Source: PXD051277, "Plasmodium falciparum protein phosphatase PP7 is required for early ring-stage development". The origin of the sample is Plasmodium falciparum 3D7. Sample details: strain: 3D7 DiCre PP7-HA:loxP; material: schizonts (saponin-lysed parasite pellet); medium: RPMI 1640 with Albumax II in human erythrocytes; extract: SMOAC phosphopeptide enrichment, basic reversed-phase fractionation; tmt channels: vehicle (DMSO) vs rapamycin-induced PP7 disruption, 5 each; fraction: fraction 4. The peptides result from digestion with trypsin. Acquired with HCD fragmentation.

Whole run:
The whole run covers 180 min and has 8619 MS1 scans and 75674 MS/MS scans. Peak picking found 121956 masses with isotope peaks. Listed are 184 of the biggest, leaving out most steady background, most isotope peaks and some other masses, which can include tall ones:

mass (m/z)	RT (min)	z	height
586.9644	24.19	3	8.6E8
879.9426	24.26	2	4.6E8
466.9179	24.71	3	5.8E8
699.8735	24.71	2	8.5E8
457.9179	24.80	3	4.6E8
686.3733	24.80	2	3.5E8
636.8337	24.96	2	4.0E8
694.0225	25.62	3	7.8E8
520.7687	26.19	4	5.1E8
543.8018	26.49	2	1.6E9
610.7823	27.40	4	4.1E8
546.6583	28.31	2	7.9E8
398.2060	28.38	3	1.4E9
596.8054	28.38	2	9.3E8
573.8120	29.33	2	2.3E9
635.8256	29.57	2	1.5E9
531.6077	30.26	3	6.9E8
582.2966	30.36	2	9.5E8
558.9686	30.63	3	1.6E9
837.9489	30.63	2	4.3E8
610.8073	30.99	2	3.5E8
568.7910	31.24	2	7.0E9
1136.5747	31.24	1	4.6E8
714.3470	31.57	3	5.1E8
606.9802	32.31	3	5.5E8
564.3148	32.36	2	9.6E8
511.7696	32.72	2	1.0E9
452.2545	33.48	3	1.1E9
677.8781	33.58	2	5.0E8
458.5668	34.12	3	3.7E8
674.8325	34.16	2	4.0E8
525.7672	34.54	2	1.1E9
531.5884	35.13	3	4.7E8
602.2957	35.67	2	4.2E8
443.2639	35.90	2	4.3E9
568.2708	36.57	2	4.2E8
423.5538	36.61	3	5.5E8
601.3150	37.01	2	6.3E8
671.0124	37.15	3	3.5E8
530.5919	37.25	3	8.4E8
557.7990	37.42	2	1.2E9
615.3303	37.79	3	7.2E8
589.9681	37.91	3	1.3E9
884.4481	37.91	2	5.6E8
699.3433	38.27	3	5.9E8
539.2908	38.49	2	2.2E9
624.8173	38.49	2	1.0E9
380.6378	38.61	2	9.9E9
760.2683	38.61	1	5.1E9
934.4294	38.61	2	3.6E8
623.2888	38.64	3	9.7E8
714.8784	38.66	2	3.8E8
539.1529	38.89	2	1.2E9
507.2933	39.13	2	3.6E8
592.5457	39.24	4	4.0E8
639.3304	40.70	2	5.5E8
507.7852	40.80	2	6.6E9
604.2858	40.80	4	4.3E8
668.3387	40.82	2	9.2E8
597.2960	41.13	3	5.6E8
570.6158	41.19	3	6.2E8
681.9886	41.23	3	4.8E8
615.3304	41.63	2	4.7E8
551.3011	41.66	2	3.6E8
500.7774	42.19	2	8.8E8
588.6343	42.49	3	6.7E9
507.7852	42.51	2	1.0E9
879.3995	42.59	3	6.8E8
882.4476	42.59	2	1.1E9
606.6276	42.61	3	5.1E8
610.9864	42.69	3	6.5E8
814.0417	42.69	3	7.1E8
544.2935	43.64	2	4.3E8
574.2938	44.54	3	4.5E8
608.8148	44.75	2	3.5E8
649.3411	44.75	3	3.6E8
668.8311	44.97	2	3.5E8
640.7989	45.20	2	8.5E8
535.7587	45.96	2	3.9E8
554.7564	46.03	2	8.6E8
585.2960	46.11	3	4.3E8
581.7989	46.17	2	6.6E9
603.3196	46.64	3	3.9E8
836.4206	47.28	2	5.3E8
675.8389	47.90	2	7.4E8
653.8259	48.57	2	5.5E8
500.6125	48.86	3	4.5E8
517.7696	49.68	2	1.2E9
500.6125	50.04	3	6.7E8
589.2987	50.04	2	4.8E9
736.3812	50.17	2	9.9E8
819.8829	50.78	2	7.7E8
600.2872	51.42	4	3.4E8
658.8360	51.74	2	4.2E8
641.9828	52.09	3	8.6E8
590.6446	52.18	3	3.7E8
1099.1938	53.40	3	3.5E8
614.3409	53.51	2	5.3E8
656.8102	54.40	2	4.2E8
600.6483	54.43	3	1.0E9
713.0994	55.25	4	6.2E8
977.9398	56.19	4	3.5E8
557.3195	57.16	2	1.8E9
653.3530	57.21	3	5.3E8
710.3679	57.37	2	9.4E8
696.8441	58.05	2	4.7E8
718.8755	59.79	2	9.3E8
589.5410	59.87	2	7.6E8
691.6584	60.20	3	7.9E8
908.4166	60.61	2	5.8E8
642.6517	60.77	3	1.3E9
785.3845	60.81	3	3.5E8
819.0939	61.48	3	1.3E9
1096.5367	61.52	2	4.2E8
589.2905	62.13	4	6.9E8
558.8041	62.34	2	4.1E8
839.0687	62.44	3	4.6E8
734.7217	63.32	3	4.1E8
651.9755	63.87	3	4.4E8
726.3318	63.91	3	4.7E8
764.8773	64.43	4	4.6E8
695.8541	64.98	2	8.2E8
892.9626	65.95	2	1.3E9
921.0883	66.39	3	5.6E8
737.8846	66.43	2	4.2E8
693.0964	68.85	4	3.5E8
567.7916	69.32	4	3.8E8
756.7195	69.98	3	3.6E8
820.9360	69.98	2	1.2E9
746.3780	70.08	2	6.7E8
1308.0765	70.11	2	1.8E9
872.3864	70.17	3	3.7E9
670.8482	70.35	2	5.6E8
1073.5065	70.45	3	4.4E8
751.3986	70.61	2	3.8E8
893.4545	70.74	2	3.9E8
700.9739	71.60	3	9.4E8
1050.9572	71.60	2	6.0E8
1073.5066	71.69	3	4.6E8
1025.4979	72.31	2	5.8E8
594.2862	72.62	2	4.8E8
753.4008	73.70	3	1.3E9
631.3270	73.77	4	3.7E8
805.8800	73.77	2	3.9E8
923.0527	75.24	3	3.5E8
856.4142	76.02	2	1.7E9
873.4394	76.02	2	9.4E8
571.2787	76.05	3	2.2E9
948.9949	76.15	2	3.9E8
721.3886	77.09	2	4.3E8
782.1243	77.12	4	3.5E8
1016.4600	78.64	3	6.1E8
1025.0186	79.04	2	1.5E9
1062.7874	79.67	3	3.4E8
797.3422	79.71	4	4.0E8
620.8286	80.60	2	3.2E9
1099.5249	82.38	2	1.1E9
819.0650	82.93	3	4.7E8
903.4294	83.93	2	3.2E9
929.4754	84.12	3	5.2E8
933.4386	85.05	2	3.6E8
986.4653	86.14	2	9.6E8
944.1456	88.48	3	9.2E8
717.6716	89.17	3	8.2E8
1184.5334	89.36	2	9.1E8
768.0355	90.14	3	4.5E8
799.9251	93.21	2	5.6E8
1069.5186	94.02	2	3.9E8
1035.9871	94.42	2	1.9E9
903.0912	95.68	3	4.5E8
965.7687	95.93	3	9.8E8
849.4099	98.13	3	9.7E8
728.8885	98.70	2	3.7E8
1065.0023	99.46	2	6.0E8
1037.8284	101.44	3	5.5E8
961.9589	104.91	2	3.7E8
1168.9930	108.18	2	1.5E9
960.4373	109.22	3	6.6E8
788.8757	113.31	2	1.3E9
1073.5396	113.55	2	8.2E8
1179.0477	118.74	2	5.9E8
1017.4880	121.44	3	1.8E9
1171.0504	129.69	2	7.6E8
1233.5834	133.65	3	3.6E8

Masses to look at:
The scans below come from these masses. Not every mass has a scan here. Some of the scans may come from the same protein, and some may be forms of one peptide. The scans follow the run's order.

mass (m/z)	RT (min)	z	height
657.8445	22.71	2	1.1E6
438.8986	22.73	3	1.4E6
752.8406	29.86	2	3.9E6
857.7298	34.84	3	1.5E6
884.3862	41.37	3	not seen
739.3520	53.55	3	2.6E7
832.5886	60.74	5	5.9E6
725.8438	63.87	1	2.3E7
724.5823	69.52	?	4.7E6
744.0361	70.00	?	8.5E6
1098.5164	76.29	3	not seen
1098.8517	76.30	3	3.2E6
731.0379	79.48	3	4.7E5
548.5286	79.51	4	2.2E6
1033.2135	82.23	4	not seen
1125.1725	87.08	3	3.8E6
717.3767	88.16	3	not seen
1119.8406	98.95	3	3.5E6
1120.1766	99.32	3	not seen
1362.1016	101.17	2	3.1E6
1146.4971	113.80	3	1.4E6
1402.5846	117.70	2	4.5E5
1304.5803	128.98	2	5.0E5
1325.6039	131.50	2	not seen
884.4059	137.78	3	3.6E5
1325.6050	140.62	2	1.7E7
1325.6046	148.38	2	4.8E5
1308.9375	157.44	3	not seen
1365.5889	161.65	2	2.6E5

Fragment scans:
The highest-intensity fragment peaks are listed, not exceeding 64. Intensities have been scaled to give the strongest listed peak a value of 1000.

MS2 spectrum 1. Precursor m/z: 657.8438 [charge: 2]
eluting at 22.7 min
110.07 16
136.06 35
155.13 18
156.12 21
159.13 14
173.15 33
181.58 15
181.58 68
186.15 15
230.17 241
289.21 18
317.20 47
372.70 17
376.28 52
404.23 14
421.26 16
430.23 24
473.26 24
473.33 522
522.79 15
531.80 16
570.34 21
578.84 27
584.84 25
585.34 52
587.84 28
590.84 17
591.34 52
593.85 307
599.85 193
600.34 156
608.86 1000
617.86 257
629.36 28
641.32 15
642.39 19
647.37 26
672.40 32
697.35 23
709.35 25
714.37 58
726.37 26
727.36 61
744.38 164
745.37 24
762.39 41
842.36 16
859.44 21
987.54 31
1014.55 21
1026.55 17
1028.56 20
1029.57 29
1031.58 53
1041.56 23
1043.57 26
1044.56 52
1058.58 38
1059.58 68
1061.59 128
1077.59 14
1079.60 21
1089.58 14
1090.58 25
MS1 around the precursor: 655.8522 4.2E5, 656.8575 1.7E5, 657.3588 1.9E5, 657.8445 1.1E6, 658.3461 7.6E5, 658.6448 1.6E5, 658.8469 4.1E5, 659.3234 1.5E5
ID: [+229.1629]-SSS[+79.9663]RDPK[+229.1629] [0.85]
Fragment ions: precursor-H3PO4^2+ (608.86), y2 (473.33), tag ion (230.17), b5-H3PO4 (744.38), y1 (376.28), b1 (317.20), b4-H3PO4 (629.36), b3-H3PO4 (473.26), y3-H2O (570.34), a1 (289.21), b5-H3PO4^2+ (372.70), b5 (842.36), b2 (404.23)

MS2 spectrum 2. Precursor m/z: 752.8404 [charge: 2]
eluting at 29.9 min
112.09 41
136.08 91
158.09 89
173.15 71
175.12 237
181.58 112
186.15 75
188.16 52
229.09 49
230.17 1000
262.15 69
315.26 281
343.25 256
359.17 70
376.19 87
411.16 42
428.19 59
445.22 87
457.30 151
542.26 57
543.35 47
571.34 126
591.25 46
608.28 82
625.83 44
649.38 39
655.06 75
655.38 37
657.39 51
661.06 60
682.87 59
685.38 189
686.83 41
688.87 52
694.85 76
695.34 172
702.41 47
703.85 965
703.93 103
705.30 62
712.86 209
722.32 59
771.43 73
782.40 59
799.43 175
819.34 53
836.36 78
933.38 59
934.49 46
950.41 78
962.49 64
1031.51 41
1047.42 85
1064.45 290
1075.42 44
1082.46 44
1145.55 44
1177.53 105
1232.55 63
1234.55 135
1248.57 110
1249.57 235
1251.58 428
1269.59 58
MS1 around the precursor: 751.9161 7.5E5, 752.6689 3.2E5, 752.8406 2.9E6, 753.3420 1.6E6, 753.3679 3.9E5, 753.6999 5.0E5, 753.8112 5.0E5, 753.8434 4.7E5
ID: [+229.1629]-INNNNYS[+79.9663]NSR [0.99]
Fragment ions: tag ion (230.17), precursor-H3PO4^2+ (703.85), y9-H3PO4 (1064.45), a1 (315.26), b1 (343.25), y1 (175.12), b4 (685.38), b5 (799.43), b2 (457.30), b3 (571.34), Y immonium (136.08), y1-NH3 (158.09), y4-H3PO4 (445.22), y3 (376.19), y5-H3PO4 (608.28), y7-H3PO4 (836.36), y8-H3PO4 (950.41), a5 (771.43), y3-NH3 (359.17), y2 (262.15), b6 (962.49), b5-NH3 (782.40), y6-H3PO4 (722.32), a4 (657.39), internal NN (229.09), a3 (543.35), a6 (934.49), b8-H3PO4 (1145.55), R-NH3 immonium (112.09), b7-H3PO4 (1031.51)

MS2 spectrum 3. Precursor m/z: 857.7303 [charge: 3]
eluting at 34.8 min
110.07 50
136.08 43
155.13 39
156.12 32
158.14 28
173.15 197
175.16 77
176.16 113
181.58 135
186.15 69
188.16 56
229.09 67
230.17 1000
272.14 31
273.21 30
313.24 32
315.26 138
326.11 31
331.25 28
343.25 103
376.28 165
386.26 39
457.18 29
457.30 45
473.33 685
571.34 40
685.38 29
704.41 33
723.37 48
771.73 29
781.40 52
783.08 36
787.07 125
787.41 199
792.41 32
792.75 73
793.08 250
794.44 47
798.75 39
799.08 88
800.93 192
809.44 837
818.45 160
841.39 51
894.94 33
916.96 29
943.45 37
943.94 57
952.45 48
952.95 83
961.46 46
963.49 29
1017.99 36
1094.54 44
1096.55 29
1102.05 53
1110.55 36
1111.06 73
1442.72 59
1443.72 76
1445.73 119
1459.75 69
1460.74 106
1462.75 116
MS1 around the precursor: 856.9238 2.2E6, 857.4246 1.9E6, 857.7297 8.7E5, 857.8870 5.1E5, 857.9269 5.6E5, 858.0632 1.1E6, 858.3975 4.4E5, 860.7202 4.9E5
ID: [+229.1629]-INNNNY[+79.9663]SNSRSSS[+79.9663]RDPK[+229.1629] [0.15] or [+229.1629]-INNNNY[+79.9663]SNSRS[+79.9663]SSRDPK[+229.1629] [0.15] or [+229.1629]-INNNNY[+79.9663]SNSRSS[+79.9663]SRDPK[+229.1629] [0.10] or [+229.1629]-INNNNY[+79.9663]SNS[+79.9663]RSSSRDPK[+229.1629] [0.10]
Fragment ions, taking the likeliest candidate: tag ion (230.17), y2 (473.33), y1 (376.28), a1 (315.26), b1 (343.25), b2 (457.30), Y immonium (136.08), b3 (571.34), b4 (685.38)

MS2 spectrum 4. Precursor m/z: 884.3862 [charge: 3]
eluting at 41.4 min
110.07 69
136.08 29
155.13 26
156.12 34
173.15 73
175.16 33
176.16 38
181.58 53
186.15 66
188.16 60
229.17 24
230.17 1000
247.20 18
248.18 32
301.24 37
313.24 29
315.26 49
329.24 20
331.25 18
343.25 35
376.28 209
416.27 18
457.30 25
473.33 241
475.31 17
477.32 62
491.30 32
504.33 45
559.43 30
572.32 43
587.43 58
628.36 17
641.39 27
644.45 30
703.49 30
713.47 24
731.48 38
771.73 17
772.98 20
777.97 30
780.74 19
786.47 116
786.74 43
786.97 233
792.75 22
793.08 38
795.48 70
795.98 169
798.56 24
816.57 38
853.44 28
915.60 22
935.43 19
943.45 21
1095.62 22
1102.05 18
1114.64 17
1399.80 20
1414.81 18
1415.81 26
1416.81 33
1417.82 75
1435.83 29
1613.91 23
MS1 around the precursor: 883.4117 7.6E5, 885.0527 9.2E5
ID: not identified

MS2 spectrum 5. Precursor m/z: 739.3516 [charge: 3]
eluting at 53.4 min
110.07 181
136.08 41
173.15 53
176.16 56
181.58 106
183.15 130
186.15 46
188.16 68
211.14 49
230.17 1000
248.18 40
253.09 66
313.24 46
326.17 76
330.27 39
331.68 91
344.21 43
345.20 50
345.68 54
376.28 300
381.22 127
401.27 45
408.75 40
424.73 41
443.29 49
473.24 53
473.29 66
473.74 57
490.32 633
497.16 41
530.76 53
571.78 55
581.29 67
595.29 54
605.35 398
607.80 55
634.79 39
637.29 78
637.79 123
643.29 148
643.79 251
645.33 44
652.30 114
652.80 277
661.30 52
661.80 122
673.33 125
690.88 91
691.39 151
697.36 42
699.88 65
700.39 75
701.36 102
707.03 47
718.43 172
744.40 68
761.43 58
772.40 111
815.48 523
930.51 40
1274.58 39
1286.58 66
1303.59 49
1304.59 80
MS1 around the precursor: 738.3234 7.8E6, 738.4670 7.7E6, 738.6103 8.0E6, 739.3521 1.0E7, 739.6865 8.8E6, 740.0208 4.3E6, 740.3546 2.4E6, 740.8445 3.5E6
ID: [+229.1629]-GRC[+57.0215]SVSS[+79.9663]NEDPLDNK[+229.1629] [0.50] or [+229.1629]-GRC[+57.0215]SVS[+79.9663]SNEDPLDNK[+229.1629] [0.45]
Fragment ions, taking the likeliest candidate: tag ion (230.17), y2 (490.32), y5 (815.48), y3 (605.35), y1 (376.28), y4 (718.43), b4-NH3 (673.33), b10-H3PO4^2+ (652.30), b5-NH3 (772.40), internal DPL (326.17), y2-NH3 (473.29), b7-H3PO4^2+ iso1 (473.74), b4^2+ (345.68), b7-H3PO4^2+ (473.24), b2 (443.29), b10-H3PO4 (1303.59), y6 (930.51)

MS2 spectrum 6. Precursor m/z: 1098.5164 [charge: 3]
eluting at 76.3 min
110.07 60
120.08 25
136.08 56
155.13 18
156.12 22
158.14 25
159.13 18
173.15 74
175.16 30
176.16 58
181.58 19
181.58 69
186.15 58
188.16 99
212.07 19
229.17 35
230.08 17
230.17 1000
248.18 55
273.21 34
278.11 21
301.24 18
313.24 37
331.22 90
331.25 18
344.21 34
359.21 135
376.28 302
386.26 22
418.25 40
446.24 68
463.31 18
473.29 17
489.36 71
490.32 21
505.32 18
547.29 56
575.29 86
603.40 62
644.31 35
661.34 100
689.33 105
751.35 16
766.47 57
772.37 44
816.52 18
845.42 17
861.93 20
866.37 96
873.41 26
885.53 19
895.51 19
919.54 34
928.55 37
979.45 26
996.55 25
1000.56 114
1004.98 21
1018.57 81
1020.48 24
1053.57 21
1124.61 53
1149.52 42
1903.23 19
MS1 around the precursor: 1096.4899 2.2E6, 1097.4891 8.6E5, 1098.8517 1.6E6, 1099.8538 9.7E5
ID: [+229.1629]-ESENM[+15.9949]TFETK[+229.1629]DS[+79.9663]TDAGTEYNIK[+229.1629] [0.40] or [+229.1629]-ESENM[+15.9949]T[+79.9663]FETK[+229.1629]DSTDAGTEYNIK[+229.1629] [0.20] or [+229.1629]-ESENM[+15.9949]TFETK[+229.1629]DST[+79.9663]DAGTEYNIK[+229.1629] [0.20] or [+229.1629]-ESENM[+15.9949]TFET[+79.9663]K[+229.1629]DSTDAGTEYNIK[+229.1629] [0.15]
Fragment ions, taking the likeliest candidate: tag ion (230.17), y1 (376.28), b1 (359.21), b4 (689.33), a4 (661.34), a1 (331.22), b3 (575.29), y2 (489.36), b2 (446.24), y3 (603.40), y4 (766.47), Y immonium (136.08), a3 (547.29), y8 (1124.61), b5-CH4SO (772.37), b8-CH4SO (1149.52), a2 (418.25), b6-CH4SO (873.41), F immonium (120.08), y6 (996.55), b7-CH4SO (1020.48), y7 (1053.57), y5 (895.51)

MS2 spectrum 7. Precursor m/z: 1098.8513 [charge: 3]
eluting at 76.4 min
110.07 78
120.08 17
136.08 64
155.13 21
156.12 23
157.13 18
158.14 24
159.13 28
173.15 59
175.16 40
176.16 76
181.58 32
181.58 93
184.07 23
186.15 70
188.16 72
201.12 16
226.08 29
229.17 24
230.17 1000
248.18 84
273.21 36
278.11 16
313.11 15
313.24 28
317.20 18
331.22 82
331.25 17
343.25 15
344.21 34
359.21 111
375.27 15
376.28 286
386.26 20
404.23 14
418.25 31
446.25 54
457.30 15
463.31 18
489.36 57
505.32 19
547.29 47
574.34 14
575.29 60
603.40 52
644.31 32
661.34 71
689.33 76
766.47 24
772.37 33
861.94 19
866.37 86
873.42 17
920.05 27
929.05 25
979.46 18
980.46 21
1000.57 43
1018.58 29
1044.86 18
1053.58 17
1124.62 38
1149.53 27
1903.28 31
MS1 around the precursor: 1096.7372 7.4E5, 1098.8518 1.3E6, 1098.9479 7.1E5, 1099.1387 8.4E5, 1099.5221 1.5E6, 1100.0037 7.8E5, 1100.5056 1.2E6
ID: [+229.1629]-ESENM[+15.9949]TFETK[+229.1629]DS[+79.9663]TDAGTEYNIK[+229.1629] as its M+1 isotope [0.35] or [+229.1629]-ESENM[+15.9949]TFETK[+229.1629]DST[+79.9663]DAGTEYNIK[+229.1629] as its M+1 isotope [0.20] or [+229.1629]-ESENM[+15.9949]T[+79.9663]FETK[+229.1629]DSTDAGTEYNIK[+229.1629] as its M+1 isotope [0.20] or [+229.1629]-ESENM[+15.9949]TFET[+79.9663]K[+229.1629]DSTDAGTEYNIK[+229.1629] as its M+1 isotope [0.15]
Fragment ions, taking the likeliest candidate: tag ion (230.17), y1 (376.28), b1 (359.21), a1 (331.22), b4 (689.33), a4 (661.34), Y immonium (136.08), b3 (575.29), y2 (489.36), b2 (446.25), y3 (603.40), a3 (547.29), y8 (1124.62), b5-CH4SO (772.37), a2 (418.25), b8-CH4SO (1149.53), y4 (766.47), y7 (1053.58), F immonium (120.08), b6-CH4SO (873.42), internal TK[+229.1629]D (574.34)

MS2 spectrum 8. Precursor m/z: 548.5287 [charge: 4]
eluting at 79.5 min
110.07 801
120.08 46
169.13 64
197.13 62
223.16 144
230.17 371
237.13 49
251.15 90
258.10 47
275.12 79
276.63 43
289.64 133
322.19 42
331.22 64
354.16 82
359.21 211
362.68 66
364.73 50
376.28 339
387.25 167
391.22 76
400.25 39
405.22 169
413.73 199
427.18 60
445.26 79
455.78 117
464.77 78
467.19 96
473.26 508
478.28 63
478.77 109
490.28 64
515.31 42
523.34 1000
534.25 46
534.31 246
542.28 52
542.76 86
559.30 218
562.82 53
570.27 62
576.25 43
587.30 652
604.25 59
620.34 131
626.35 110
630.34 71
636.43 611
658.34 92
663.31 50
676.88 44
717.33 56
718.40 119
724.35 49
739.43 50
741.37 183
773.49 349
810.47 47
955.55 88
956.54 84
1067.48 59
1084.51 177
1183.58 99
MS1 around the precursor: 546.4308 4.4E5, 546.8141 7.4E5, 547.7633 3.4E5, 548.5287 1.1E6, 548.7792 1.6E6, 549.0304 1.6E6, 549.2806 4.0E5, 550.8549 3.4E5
ID: [+229.1629]-ENNAT[+79.9663]LDDVHHIFK[+229.1629] [0.99]
Fragment ions: y2 (523.34), H immonium (110.07), b3 (587.30), y3 (636.43), b2 (473.26), tag ion (230.17), y4 (773.49), y1 (376.28), a3 (559.30), b1 (359.21), b5-H3PO4 (741.37), b8-H3PO4 (1084.51), y4^2+ (387.25), internal HI-CO (223.16), y8^2+ (620.34), y10-H3PO4^2+ (718.40), y5^2+ (455.78), b9-H3PO4 (1183.58), internal DDVH (467.19), b4 (658.34), internal HI (251.15), a2 (445.26), internal HH (275.12), a4 (630.34), a1 (331.22), b3-NH3 (570.27), y7^2+ (562.82), internal VH (237.13), F immonium (120.08), y9^2+ (676.88)

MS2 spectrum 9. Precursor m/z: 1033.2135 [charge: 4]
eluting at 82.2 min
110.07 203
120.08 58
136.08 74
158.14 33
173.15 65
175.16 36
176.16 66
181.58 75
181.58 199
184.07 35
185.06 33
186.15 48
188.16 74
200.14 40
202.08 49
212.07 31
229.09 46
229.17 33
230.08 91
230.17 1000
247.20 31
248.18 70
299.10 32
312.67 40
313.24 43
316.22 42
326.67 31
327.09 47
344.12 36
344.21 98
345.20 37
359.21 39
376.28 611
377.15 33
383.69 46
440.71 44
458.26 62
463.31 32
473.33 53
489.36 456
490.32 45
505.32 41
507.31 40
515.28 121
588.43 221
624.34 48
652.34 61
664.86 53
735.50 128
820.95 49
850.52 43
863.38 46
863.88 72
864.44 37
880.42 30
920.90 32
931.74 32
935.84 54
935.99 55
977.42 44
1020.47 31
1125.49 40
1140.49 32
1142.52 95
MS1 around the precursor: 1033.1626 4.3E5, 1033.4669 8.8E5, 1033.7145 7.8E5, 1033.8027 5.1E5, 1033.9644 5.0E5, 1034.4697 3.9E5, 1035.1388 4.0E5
ID: [+229.1629]-NNGHNNFDERNS[+79.9663]DNNINDNINSNDDNDFVLK[+229.1629] [0.90]
Fragment ions: tag ion (230.17), y1 (376.28), y2 (489.36), y3 (588.43), H immonium (110.07), y4 (735.50), b3 (515.28), b1 (344.21), b8 (1142.52), internal DN (230.08), b2 (458.26), b4 (652.34), F immonium (120.08), internal NS (202.08), a4 (624.34), b5^2+ (383.69), internal NN (229.09), b6^2+ (440.71), b15-H3PO4^2+ (977.42), y5 (850.52), a1 (316.22), b8-NH3 (1125.49), internal DNN (344.12), internal NS-H2O (184.07), internal NFD (377.15), b4^2+ (326.67), b6 (880.42)

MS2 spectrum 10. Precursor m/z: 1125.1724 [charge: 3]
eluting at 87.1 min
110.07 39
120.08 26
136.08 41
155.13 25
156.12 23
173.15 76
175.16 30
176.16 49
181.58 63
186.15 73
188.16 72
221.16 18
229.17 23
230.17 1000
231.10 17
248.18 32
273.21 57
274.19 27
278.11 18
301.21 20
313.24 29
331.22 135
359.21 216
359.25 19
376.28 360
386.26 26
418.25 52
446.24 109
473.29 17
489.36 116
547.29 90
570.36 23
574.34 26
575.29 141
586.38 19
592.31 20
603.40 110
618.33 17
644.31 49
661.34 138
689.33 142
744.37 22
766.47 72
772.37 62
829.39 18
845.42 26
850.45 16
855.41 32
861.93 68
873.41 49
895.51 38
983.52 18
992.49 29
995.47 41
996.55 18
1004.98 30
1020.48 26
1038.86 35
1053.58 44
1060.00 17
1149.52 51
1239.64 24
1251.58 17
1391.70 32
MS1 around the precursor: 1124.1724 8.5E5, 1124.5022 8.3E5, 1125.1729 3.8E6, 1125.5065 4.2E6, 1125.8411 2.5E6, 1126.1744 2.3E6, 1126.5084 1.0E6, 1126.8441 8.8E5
ID: [+229.1629]-ESENM[+15.9949]T[+79.9663]FETK[+229.1629]DS[+79.9663]TDAGTEYNIK[+229.1629] [0.25] or [+229.1629]-ESENM[+15.9949]TFETK[+229.1629]DS[+79.9663]T[+79.9663]DAGTEYNIK[+229.1629] [0.20] or [+229.1629]-ESENM[+15.9949]TFET[+79.9663]K[+229.1629]DS[+79.9663]TDAGTEYNIK[+229.1629] [0.15] or [+229.1629]-ESENM[+15.9949]T[+79.9663]FET[+79.9663]K[+229.1629]DSTDAGTEYNIK[+229.1629] [0.15]
Fragment ions, taking the likeliest candidate: tag ion (230.17), y1 (376.28), b1 (359.21), b4 (689.33), b3 (575.29), a4 (661.34), a1 (331.22), y2 (489.36), y3 (603.40), b2 (446.24), a3 (547.29), y4 (766.47), b5-CH4SO (772.37), a2 (418.25), y7 (1053.58), Y immonium (136.08), y5 (895.51), internal TK[+229.1629]D (574.34), F immonium (120.08), y9 (1239.64), y1-NH3 (359.25), y3-NH3 (586.38), internal YN (278.11), y6 (996.55), internal ET (231.10), internal K[+229.1629]D (473.29)

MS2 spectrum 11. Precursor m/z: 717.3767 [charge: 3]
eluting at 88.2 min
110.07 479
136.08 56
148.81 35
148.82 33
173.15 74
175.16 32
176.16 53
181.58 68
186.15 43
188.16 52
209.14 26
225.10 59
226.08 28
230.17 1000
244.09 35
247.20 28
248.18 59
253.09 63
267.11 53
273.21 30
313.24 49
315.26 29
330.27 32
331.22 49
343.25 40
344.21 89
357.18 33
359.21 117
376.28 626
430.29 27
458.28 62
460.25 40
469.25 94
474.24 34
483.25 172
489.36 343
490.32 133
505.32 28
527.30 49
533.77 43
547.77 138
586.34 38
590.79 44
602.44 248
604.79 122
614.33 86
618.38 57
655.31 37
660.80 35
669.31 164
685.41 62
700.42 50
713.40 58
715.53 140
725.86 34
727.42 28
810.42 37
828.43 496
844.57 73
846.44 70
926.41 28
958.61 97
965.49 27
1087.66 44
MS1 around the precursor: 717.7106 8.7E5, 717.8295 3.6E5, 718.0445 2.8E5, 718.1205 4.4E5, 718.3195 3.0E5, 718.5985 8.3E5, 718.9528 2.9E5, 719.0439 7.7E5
ID: [+229.1629]-EVS[+79.9663]SVDHENELLLK[+229.1629] [0.70] or [+229.1629]-EVSS[+79.9663]VDHENELLLK[+229.1629] [0.25]
Fragment ions, taking the likeliest candidate: tag ion (230.17), y1 (376.28), b6-H3PO4 (828.43), H immonium (110.07), y2 (489.36), y3 (602.44), b7-H3PO4^2+ (483.25), b10-H3PO4^2+ (669.31), y4 (715.53), b8-H3PO4^2+ (547.77), b9-H3PO4^2+ (604.79), b1 (359.21), y6 (958.61), b4-H3PO4 (614.33), y5 (844.57), internal DH (253.09), b2 (458.28), internal DH-CO (225.10), b5-H3PO4 (713.40), internal HE (267.11), b3-H3PO4 (527.30), a1 (331.22), y7 (1087.66), internal EN (244.09), b11-H3PO4^2+ (725.86), internal NEL (357.18), internal EN-H2O (226.08), b6 (926.41), a2 (430.29), b7-H3PO4 (965.49)

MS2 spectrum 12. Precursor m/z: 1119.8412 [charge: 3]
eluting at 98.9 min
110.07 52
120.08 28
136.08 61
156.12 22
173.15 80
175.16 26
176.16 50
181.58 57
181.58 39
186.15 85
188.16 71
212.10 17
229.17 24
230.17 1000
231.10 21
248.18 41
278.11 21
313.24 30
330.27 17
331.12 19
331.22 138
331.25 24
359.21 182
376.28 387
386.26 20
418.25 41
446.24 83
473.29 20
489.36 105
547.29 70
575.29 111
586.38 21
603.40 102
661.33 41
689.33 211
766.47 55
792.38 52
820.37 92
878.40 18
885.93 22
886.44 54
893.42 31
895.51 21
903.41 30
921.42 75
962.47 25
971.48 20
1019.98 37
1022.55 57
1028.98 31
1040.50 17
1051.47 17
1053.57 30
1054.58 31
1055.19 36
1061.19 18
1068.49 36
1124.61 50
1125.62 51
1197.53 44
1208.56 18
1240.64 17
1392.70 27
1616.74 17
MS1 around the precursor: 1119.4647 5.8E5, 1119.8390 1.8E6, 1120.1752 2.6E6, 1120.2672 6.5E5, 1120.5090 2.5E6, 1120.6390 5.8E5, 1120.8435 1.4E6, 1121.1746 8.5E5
ID: [+229.1629]-ESENMTFETK[+229.1629]DS[+79.9663]T[+79.9663]DAGTEYNIK[+229.1629] [0.90] or [+229.1629]-ESENMTFET[+79.9663]K[+229.1629]DS[+79.9663]TDAGTEYNIK[+229.1629] [0.05]
Fragment ions, taking the likeliest candidate: tag ion (230.17), y1 (376.28), b4 (689.33), b1 (359.21), a1 (331.22), b3 (575.29), y2 (489.36), y3 (603.40), b5 (820.37), b2 (446.24), b6 (921.42), a3 (547.29), Y immonium (136.08), y4 (766.47), a5 (792.38), y8 iso1 (1125.62), y8 (1124.61), b8 (1197.53), a4 (661.33), a2 (418.25), b7 (1068.49), a6 (893.42), y7 iso1 (1054.58), b6-H2O (903.41), y7 (1053.57), F immonium (120.08), b11^2+ (885.93), y5 (895.51), internal YN (278.11), internal ET (231.10), y3-NH3 (586.38), internal K[+229.1629]D (473.29), internal SEN (331.12), a7 (1040.50)

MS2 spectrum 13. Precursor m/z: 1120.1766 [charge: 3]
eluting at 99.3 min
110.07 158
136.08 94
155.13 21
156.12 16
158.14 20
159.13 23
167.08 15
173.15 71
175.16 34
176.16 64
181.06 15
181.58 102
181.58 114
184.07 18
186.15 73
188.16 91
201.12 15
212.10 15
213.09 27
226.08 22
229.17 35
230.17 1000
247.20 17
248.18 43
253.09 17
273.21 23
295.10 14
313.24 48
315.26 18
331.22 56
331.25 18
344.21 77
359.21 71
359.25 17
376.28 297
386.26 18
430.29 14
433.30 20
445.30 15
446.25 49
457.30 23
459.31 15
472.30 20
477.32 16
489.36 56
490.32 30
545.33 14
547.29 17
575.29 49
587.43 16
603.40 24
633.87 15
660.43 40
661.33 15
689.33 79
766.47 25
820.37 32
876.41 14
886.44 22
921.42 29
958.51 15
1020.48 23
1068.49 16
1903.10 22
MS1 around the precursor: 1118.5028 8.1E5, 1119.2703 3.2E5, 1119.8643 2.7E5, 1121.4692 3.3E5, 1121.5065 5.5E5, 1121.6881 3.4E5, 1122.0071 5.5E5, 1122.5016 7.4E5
ID: [+229.1629]-ESENMTFETK[+229.1629]DS[+79.9663]TDAGT[+79.9663]EYNIK[+229.1629] as its M+1 isotope [0.25] or [+229.1629]-ESENMTFETK[+229.1629]DS[+79.9663]T[+79.9663]DAGTEYNIK[+229.1629] as its M+1 isotope [0.20] or [+229.1629]-ESENMTFETK[+229.1629]DST[+79.9663]DAGT[+79.9663]EYNIK[+229.1629] as its M+1 isotope [0.15] or [+229.1629]-ESENMTFET[+79.9663]K[+229.1629]DS[+79.9663]TDAGTEYNIK[+229.1629] as its M+1 isotope [0.15]
Fragment ions, taking the likeliest candidate: tag ion (230.17), y1 (376.28), Y immonium (136.08), b4 (689.33), b1 (359.21), y2 (489.36), a1 (331.22), b2 (446.25), b3 (575.29), b5 (820.37), b6 (921.42), y4 (766.47), y3 (603.40), y1-NH3 (359.25), a3 (547.29), b7 (1068.49), a4 (661.33)

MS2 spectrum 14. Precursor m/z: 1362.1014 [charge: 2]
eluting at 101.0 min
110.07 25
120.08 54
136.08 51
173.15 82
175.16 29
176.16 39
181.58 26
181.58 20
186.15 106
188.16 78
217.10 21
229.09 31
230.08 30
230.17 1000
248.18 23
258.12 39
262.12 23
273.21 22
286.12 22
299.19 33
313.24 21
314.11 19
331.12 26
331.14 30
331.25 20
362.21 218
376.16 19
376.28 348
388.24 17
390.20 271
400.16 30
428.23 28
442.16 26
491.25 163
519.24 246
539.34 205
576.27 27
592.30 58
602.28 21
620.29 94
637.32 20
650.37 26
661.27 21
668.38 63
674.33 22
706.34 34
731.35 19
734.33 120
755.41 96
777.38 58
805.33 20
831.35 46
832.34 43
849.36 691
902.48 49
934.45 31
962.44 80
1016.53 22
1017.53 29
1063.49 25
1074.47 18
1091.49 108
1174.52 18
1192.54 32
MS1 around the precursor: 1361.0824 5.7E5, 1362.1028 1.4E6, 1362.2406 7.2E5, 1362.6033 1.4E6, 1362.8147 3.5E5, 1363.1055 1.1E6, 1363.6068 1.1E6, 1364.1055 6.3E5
ID: [+229.1629]-C[+57.0215]ETNDIETSS[+79.9663]FNNFSEYK[+229.1629] [0.55] or [+229.1629]-C[+57.0215]ETNDIETS[+79.9663]SFNNFSEYK[+229.1629] [0.40]
Fragment ions, taking the likeliest candidate: tag ion (230.17), b5 (849.36), y1 (376.28), b1 (390.20), b2 (519.24), a1 (362.21), y2 (539.34), a2 (491.25), b4 (734.33), b7 (1091.49), y4 (755.41), b3 (620.29), b6 (962.44), y3 (668.38), a3 (592.30), F immonium (120.08), Y immonium (136.08), y5 (902.48), b5-H2O (831.35), b5-NH3 (832.34), a4 (706.34), b8 (1192.54), a6 (934.45), internal NN (229.09), internal ND (230.08), internal TND (331.12), y3-H2O (650.37), a7 (1063.49), internal FN (262.12), y6 (1016.53), b3-H2O (602.28), internal FNN (376.16), b8-H2O (1174.52), b7-NH3 (1074.47)

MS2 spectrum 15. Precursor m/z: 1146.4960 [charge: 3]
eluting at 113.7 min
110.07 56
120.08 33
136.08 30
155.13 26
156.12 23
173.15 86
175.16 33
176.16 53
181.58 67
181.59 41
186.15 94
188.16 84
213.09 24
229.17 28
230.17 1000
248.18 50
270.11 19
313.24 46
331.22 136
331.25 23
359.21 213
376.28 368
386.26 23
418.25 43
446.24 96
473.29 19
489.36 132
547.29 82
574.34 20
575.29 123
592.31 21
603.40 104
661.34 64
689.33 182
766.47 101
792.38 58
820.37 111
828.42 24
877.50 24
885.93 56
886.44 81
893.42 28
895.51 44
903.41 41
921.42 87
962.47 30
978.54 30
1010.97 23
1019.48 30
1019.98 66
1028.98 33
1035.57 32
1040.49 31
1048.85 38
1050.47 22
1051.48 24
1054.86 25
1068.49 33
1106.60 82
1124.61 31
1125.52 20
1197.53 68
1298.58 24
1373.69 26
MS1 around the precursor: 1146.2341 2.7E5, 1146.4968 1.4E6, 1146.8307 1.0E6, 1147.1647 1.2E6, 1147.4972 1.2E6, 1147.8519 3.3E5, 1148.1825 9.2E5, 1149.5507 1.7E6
Against scan 12, the neutral mass is about 79.96 Da heavier. Recurring here: that scan's b7, b8, b11^2+, y1, y2, y3, y4 and y5.
ID: [+229.1629]-ESENMTFETK[+229.1629]DS[+79.9663]T[+79.9663]DAGT[+79.9663]EYNIK[+229.1629] [0.95]
Fragment ions: tag ion (230.17), y1 (376.28), b1 (359.21), b4 (689.33), a1 (331.22), y2 (489.36), b3 (575.29), b5 (820.37), y3 (603.40), y4 (766.47), b2 (446.24), b6 (921.42), a3 (547.29), y8-H3PO4 (1106.60), b11^2+ iso1 (886.44), b8 (1197.53), a4 (661.34), a5 (792.38), b11^2+ (885.93), y5 (895.51), a2 (418.25), b6-H2O (903.41), b7 (1068.49), F immonium (120.08), y7-H3PO4 (1035.57), a7 (1040.49), Y immonium (136.08), y6-H3PO4 (978.54), a6 (893.42), y5-H2O (877.50), b10^2+ (828.42), b7-H2O iso1 (1051.48), b9 (1298.58), b7-H2O (1050.47), internal TK[+229.1629]D (574.34), internal K[+229.1629]D (473.29)

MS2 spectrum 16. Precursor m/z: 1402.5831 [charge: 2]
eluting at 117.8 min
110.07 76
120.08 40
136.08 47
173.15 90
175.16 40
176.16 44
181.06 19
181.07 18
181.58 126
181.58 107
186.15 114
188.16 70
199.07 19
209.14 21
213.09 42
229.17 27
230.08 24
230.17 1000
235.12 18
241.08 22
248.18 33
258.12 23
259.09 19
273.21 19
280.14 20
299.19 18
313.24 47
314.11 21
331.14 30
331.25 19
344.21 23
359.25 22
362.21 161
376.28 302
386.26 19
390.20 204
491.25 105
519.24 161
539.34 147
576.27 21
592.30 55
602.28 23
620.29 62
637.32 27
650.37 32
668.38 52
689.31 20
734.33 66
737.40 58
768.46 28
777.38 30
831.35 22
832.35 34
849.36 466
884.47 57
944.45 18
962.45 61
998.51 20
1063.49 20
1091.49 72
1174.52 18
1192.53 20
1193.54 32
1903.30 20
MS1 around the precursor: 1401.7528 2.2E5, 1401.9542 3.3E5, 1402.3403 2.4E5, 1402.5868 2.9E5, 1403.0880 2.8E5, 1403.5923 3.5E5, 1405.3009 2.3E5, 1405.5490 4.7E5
ID: [+229.1629]-C[+57.0215]ETNDIETSS[+79.9663]FNNFS[+79.9663]EYK[+229.1629] as its M+1 isotope [0.55] or [+229.1629]-C[+57.0215]ETNDIETS[+79.9663]SFNNFS[+79.9663]EYK[+229.1629] as its M+1 isotope [0.40]
Fragment ions, taking the likeliest candidate: tag ion (230.17), b5 (849.36), y1 (376.28), b1 (390.20), a1 (362.21), b2 (519.24), y2 (539.34), a2 (491.25), b7 (1091.49), b4 (734.33), b3 (620.29), b6 (962.45), y4-H3PO4 (737.40), y5-H3PO4 (884.47), a3 (592.30), y3 (668.38), Y immonium (136.08), F immonium (120.08), b5-H2O iso1 (832.35), y3-H2O (650.37), b8 iso1 (1193.54), internal ND (230.08), b3-H2O (602.28), b5-H2O (831.35), y1-NH3 (359.25), a7 (1063.49), y6-H3PO4 (998.51), b8 (1192.53), b8-H2O (1174.52)

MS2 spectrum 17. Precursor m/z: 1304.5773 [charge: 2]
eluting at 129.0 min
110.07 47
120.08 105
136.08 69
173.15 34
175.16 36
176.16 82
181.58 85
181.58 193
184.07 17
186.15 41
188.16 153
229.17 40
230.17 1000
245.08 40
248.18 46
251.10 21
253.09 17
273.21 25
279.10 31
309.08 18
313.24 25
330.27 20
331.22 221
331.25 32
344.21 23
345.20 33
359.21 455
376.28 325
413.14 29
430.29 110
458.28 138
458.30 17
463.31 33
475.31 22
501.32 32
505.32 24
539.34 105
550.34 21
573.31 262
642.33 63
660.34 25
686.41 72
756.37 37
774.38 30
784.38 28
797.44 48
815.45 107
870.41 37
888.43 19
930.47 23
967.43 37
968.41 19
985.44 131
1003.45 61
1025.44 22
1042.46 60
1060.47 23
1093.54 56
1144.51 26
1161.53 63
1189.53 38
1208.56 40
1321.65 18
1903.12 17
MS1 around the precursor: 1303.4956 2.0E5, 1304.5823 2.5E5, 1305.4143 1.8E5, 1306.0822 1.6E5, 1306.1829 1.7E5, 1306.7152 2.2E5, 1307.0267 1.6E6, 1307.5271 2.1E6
ID: [+229.1629]-EVDS[+79.9663]NNDGFIDYDEFYK[+229.1629] [0.95]
Fragment ions: tag ion (230.17), b1 (359.21), y1 (376.28), b3 (573.31), a1 (331.22), b2 (458.28), b7-H3PO4 (985.44), a2 (430.29), y4 (815.45), F immonium (120.08), y2 (539.34), y3 (686.41), Y immonium (136.08), b4-H3PO4 (642.33), b8-H3PO4 (1042.46), y6 (1093.54), y4-H2O (797.44), internal DE (245.08), y7 (1208.56), b9-H3PO4 (1189.53), b5-H3PO4 (756.37), b6-H3PO4 (870.41), internal DY (279.10), y5 (930.47), internal DY-CO (251.10), y8 (1321.65)

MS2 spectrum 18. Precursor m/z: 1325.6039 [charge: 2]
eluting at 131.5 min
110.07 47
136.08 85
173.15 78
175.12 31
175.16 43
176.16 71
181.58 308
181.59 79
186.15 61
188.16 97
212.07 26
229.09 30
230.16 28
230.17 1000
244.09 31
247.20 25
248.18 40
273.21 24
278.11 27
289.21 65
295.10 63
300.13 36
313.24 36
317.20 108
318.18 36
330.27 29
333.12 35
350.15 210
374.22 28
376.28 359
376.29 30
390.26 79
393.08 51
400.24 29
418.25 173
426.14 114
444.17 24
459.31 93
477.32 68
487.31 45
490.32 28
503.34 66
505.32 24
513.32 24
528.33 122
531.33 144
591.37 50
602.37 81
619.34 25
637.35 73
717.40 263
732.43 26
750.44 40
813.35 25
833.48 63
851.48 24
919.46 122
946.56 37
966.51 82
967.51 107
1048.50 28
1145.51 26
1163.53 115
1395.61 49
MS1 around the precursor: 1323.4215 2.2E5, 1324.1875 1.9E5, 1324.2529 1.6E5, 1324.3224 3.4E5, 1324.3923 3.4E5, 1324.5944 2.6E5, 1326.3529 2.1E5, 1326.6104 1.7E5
ID: [+229.1629]-STLADSDEDYS[+79.9663]IIT[+79.9663]LC[+57.0215]TK[+229.1629] [0.85] or [+229.1629]-STLADSDEDY[+79.9663]SIIT[+79.9663]LC[+57.0215]TK[+229.1629] [0.05] or [+229.1629]-STLADSDEDY[+79.9663]S[+79.9663]IITLC[+57.0215]TK[+229.1629] [0.05]
Fragment ions, taking the likeliest candidate: tag ion (230.17), y1 (376.28), b5 (717.40), b2 (418.25), b3 (531.33), b7 (919.46), b9 (1163.53), b1 (317.20), y2-H2O (459.31), Y immonium (136.08), b4 (602.37), a2 (390.26), y3 (637.35), y2 (477.32), a3 (503.34), a1 (289.21), internal IT[+79.9663] (295.10), y5-H3PO4 (833.48), b11-H3PO4 (1395.61), y4 (750.44), y6-H3PO4 (946.56), b2-H2O (400.24), b8 (1048.50), y4-H2O (732.43), b9-H2O (1145.51), y3-H2O (619.34), b3-H2O (513.32)

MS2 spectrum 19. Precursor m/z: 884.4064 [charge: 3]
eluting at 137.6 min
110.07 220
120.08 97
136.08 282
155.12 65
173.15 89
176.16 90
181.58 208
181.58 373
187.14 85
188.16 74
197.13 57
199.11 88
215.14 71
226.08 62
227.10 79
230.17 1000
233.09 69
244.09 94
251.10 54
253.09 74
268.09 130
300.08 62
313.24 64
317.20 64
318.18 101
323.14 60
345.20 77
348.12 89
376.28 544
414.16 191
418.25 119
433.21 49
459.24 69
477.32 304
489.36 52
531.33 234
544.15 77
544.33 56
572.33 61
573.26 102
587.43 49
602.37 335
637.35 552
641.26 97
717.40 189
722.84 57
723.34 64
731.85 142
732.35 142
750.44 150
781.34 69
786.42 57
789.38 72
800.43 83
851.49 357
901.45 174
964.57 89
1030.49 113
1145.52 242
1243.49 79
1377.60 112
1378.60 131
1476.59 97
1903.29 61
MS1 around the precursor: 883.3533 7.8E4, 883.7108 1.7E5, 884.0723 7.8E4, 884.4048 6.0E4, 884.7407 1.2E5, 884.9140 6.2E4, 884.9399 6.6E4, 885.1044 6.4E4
ID: [+229.1629]-STLADS[+79.9663]DEDYS[+79.9663]IITLC[+57.0215]TK[+229.1629] as its M+1 isotope [0.75] or [+229.1629]-STLADS[+79.9663]DEDY[+79.9663]SIITLC[+57.0215]TK[+229.1629] as its M+1 isotope [0.25]
Fragment ions, taking the likeliest candidate: tag ion (230.17), y3 (637.35), y1 (376.28), y5 (851.49), b4 (602.37), y2 (477.32), Y immonium (136.08), b9-H3PO4 (1145.52), b3 (531.33), b5 (717.40), b7-H3PO4 (901.45), y4 (750.44), b2 (418.25), b8-H3PO4 (1030.49), y6 (964.57), internal TL-CO (187.14), b9 (1243.49), internal TL (215.14), b1 (317.20), internal TL-H2O (197.13), b6-H3PO4 (786.42)

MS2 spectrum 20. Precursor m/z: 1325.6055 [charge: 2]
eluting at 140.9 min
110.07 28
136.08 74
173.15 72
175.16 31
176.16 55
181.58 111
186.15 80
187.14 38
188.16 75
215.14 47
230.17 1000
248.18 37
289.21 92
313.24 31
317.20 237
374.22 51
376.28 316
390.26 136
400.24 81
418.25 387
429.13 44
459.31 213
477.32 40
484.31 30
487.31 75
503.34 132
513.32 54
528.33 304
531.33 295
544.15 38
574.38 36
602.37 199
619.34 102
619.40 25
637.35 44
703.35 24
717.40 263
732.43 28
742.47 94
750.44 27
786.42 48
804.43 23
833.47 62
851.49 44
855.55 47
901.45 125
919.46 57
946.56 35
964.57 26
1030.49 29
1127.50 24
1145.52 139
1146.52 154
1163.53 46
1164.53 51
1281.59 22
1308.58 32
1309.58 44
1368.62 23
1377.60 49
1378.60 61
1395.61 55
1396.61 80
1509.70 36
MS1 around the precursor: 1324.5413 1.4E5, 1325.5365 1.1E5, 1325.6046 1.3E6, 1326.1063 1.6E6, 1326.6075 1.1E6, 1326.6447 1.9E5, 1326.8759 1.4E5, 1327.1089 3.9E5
ID: [+229.1629]-STLADSDEDY[+79.9663]S[+79.9663]IITLC[+57.0215]TK[+229.1629] [0.50] or [+229.1629]-STLADSDEDYS[+79.9663]IIT[+79.9663]LC[+57.0215]TK[+229.1629] [0.45]
Fragment ions, taking the likeliest candidate: tag ion (230.17), b2 (418.25), y1 (376.28), b3 (531.33), b5 (717.40), b1 (317.20), y2-H2O (459.31), b4 (602.37), b9-H2O iso1 (1146.52), b9-H2O (1145.52), a2 (390.26), a3 (503.34), b7-H2O (901.45), y3-H2O (619.34), a1 (289.21), b2-H2O (400.24), Y immonium (136.08), y5-H2O (833.47), b7 (919.46), b3-H2O (513.32), b9 iso1 (1164.53), b6-H2O (786.42), internal TL (215.14), b9 (1163.53), y5 (851.49), y3 (637.35), y2 (477.32), internal TL-CO (187.14), a4 (574.38), y6-H2O (946.56), b8-H2O (1030.49), y4-H2O (732.43), y4 (750.44), y6 (964.57), b6 (804.43)

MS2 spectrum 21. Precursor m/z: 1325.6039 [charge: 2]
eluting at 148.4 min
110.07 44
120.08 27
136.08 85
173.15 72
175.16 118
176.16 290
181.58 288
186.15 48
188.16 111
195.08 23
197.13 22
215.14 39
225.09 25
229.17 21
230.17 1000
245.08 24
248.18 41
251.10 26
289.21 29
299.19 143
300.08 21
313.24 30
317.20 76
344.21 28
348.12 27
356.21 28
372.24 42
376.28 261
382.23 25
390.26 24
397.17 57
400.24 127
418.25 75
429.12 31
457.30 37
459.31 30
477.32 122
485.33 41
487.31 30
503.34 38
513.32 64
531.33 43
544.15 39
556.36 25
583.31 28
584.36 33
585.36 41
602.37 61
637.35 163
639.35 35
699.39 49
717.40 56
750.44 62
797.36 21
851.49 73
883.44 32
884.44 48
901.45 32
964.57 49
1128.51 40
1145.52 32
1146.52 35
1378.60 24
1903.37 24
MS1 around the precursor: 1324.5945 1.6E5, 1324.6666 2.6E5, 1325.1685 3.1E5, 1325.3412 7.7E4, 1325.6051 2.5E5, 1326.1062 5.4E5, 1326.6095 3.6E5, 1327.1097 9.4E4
Same precursor as scan 18, but 17 min later. A modification may sit on another residue here, which would move the fragments between the two sites. Recurring here: that scan's b2, b3, b4, b5, y1, y2, y3 and y4.
ID: [+229.1629]-STLADS[+79.9663]DEDYS[+79.9663]IITLC[+57.0215]TK[+229.1629] [0.55] or [+229.1629]-STLADS[+79.9663]DEDY[+79.9663]SIITLC[+57.0215]TK[+229.1629] [0.40]
Fragment ions, taking the likeliest candidate: tag ion (230.17), y1 (376.28), y3 (637.35), b2-H2O (400.24), y2 (477.32), Y immonium (136.08), b1 (317.20), b2 (418.25), y5 (851.49), b3-H2O (513.32), y4 (750.44), b4 (602.37), b5 (717.40), b5-H2O (699.39), y6 (964.57), b3 (531.33), a3 (503.34), b9-H3PO4 iso1 (1146.52), b4-H2O (584.36), b7-H3PO4 (901.45), b9-H3PO4 (1145.52), y2-H2O (459.31), a1 (289.21), a2 (390.26)

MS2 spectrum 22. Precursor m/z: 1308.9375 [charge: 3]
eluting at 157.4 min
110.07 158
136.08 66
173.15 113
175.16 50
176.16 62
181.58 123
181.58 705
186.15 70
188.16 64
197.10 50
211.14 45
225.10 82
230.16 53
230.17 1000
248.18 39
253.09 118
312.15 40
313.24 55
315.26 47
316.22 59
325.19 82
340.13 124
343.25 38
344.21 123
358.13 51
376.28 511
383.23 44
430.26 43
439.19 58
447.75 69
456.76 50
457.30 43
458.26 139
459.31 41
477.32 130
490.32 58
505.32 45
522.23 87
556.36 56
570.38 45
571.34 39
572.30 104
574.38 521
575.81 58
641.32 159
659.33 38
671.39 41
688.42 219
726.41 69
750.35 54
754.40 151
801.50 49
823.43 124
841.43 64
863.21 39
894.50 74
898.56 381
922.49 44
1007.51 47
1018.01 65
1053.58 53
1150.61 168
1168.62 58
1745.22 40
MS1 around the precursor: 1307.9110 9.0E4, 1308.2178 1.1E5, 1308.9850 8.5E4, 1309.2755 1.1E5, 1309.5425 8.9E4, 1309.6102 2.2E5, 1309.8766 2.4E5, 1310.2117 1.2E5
ID: unidentified

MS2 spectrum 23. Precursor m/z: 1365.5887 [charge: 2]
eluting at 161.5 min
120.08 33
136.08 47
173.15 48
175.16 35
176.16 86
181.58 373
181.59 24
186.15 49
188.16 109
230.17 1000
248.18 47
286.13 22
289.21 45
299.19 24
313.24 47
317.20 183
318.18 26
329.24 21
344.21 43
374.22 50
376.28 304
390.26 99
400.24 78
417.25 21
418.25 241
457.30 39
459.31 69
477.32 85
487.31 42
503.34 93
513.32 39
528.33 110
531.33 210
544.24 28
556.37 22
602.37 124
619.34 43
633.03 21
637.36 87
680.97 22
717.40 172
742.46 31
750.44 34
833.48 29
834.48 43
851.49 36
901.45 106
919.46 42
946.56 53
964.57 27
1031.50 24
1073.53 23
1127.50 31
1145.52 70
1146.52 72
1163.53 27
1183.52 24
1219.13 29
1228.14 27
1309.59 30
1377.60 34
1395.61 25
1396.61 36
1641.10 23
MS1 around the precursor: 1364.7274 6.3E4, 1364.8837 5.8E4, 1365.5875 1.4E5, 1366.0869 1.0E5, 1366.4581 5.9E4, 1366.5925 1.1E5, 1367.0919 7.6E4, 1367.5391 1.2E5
ID: none found

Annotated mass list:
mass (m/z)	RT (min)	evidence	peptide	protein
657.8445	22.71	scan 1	[+229.1629]-SSS[+79.9663]RDPK[+229.1629]	Uncharacterized protein (Q8IEC9)
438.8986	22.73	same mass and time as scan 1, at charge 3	[+229.1629]-SSS[+79.9663]RDPK[+229.1629]	Uncharacterized protein (Q8IEC9)
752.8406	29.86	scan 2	[+229.1629]-INNNNYS[+79.9663]NSR	Uncharacterized protein (Q8IEC9)
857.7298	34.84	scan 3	[+229.1629]-INNNNY[+79.9663]SNSRSSS[+79.9663]RDPK[+229.1629] (only a guess)	Uncharacterized protein (Q8IEC9), if the peptide is right
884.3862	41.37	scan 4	unknown	-
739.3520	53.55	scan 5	[+229.1629]-GRC[+57.0215]SVSS[+79.9663]NEDPLDNK[+229.1629] (site uncertain)	CDPK5
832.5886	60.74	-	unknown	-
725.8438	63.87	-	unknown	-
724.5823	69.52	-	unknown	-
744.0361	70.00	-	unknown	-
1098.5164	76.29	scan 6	[+229.1629]-ESENM[+15.9949]TFETK[+229.1629]DS[+79.9663]TDAGTEYNIK[+229.1629] (site uncertain)	Uncharacterized protein (Q8IEC9)
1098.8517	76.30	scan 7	[+229.1629]-ESENM[+15.9949]TFETK[+229.1629]DS[+79.9663]TDAGTEYNIK[+229.1629] as its M+1 isotope (site uncertain)	Uncharacterized protein (Q8IEC9)
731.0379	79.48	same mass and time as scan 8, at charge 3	[+229.1629]-ENNAT[+79.9663]LDDVHHIFK[+229.1629]	Uncharacterized protein (Q8IEC9)
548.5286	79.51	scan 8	[+229.1629]-ENNAT[+79.9663]LDDVHHIFK[+229.1629]	Uncharacterized protein (Q8IEC9)
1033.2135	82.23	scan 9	[+229.1629]-NNGHNNFDERNS[+79.9663]DNNINDNINSNDDNDFVLK[+229.1629]	Uncharacterized protein (Q8IEC9)
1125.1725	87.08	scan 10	[+229.1629]-ESENM[+15.9949]T[+79.9663]FETK[+229.1629]DS[+79.9663]TDAGTEYNIK[+229.1629] (only a guess)	Uncharacterized protein (Q8IEC9), if the peptide is right
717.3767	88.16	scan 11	[+229.1629]-EVS[+79.9663]SVDHENELLLK[+229.1629] (site uncertain)	Uncharacterized protein (Q8IEC9)
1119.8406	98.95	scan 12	[+229.1629]-ESENMTFETK[+229.1629]DS[+79.9663]T[+79.9663]DAGTEYNIK[+229.1629] (site uncertain)	Uncharacterized protein (Q8IEC9)
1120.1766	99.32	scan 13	[+229.1629]-ESENMTFETK[+229.1629]DS[+79.9663]TDAGT[+79.9663]EYNIK[+229.1629] as its M+1 isotope (only a guess)	Uncharacterized protein (Q8IEC9), if the peptide is right
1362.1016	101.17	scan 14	[+229.1629]-C[+57.0215]ETNDIETSS[+79.9663]FNNFSEYK[+229.1629] (site uncertain)	Uncharacterized protein (Q8IEC9)
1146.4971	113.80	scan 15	[+229.1629]-ESENMTFETK[+229.1629]DS[+79.9663]T[+79.9663]DAGT[+79.9663]EYNIK[+229.1629]	Uncharacterized protein (Q8IEC9)
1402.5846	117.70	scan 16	[+229.1629]-C[+57.0215]ETNDIETSS[+79.9663]FNNFS[+79.9663]EYK[+229.1629] as its M+1 isotope (site uncertain)	Uncharacterized protein (Q8IEC9)
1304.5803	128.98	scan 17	[+229.1629]-EVDS[+79.9663]NNDGFIDYDEFYK[+229.1629]	CDPK5
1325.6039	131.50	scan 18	[+229.1629]-STLADSDEDYS[+79.9663]IIT[+79.9663]LC[+57.0215]TK[+229.1629] (site uncertain)	CDPK5
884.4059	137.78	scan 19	[+229.1629]-STLADS[+79.9663]DEDYS[+79.9663]IITLC[+57.0215]TK[+229.1629] as its M+1 isotope (site uncertain)	CDPK5
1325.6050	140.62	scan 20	[+229.1629]-STLADSDEDY[+79.9663]S[+79.9663]IITLC[+57.0215]TK[+229.1629] (site uncertain)	CDPK5
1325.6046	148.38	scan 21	[+229.1629]-STLADS[+79.9663]DEDYS[+79.9663]IITLC[+57.0215]TK[+229.1629] (site uncertain)	CDPK5
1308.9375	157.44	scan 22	unknown	-
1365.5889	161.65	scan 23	unknown	-

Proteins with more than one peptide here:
- Scans 1, 2, 6, 7, 8, 9, 11, 12, 14, 15 and 16: 7 peptides of Uncharacterized protein (PF3D7_1318700, Q8IEC9). These scans cover residues 181-197, 318-331, 334-347, 389-419, 692-709 and 713-734 of its 749 residues. Scans 3, 10 and 13 may belong here too.
- Scans 5, 17, 18, 19, 20 and 21: 3 peptides of Calcium-dependent protein kinase 5 (CDPK5, A0A5K1K8H0). These scans cover residues 38-55, 82-96 and 545-561 of its 568 residues.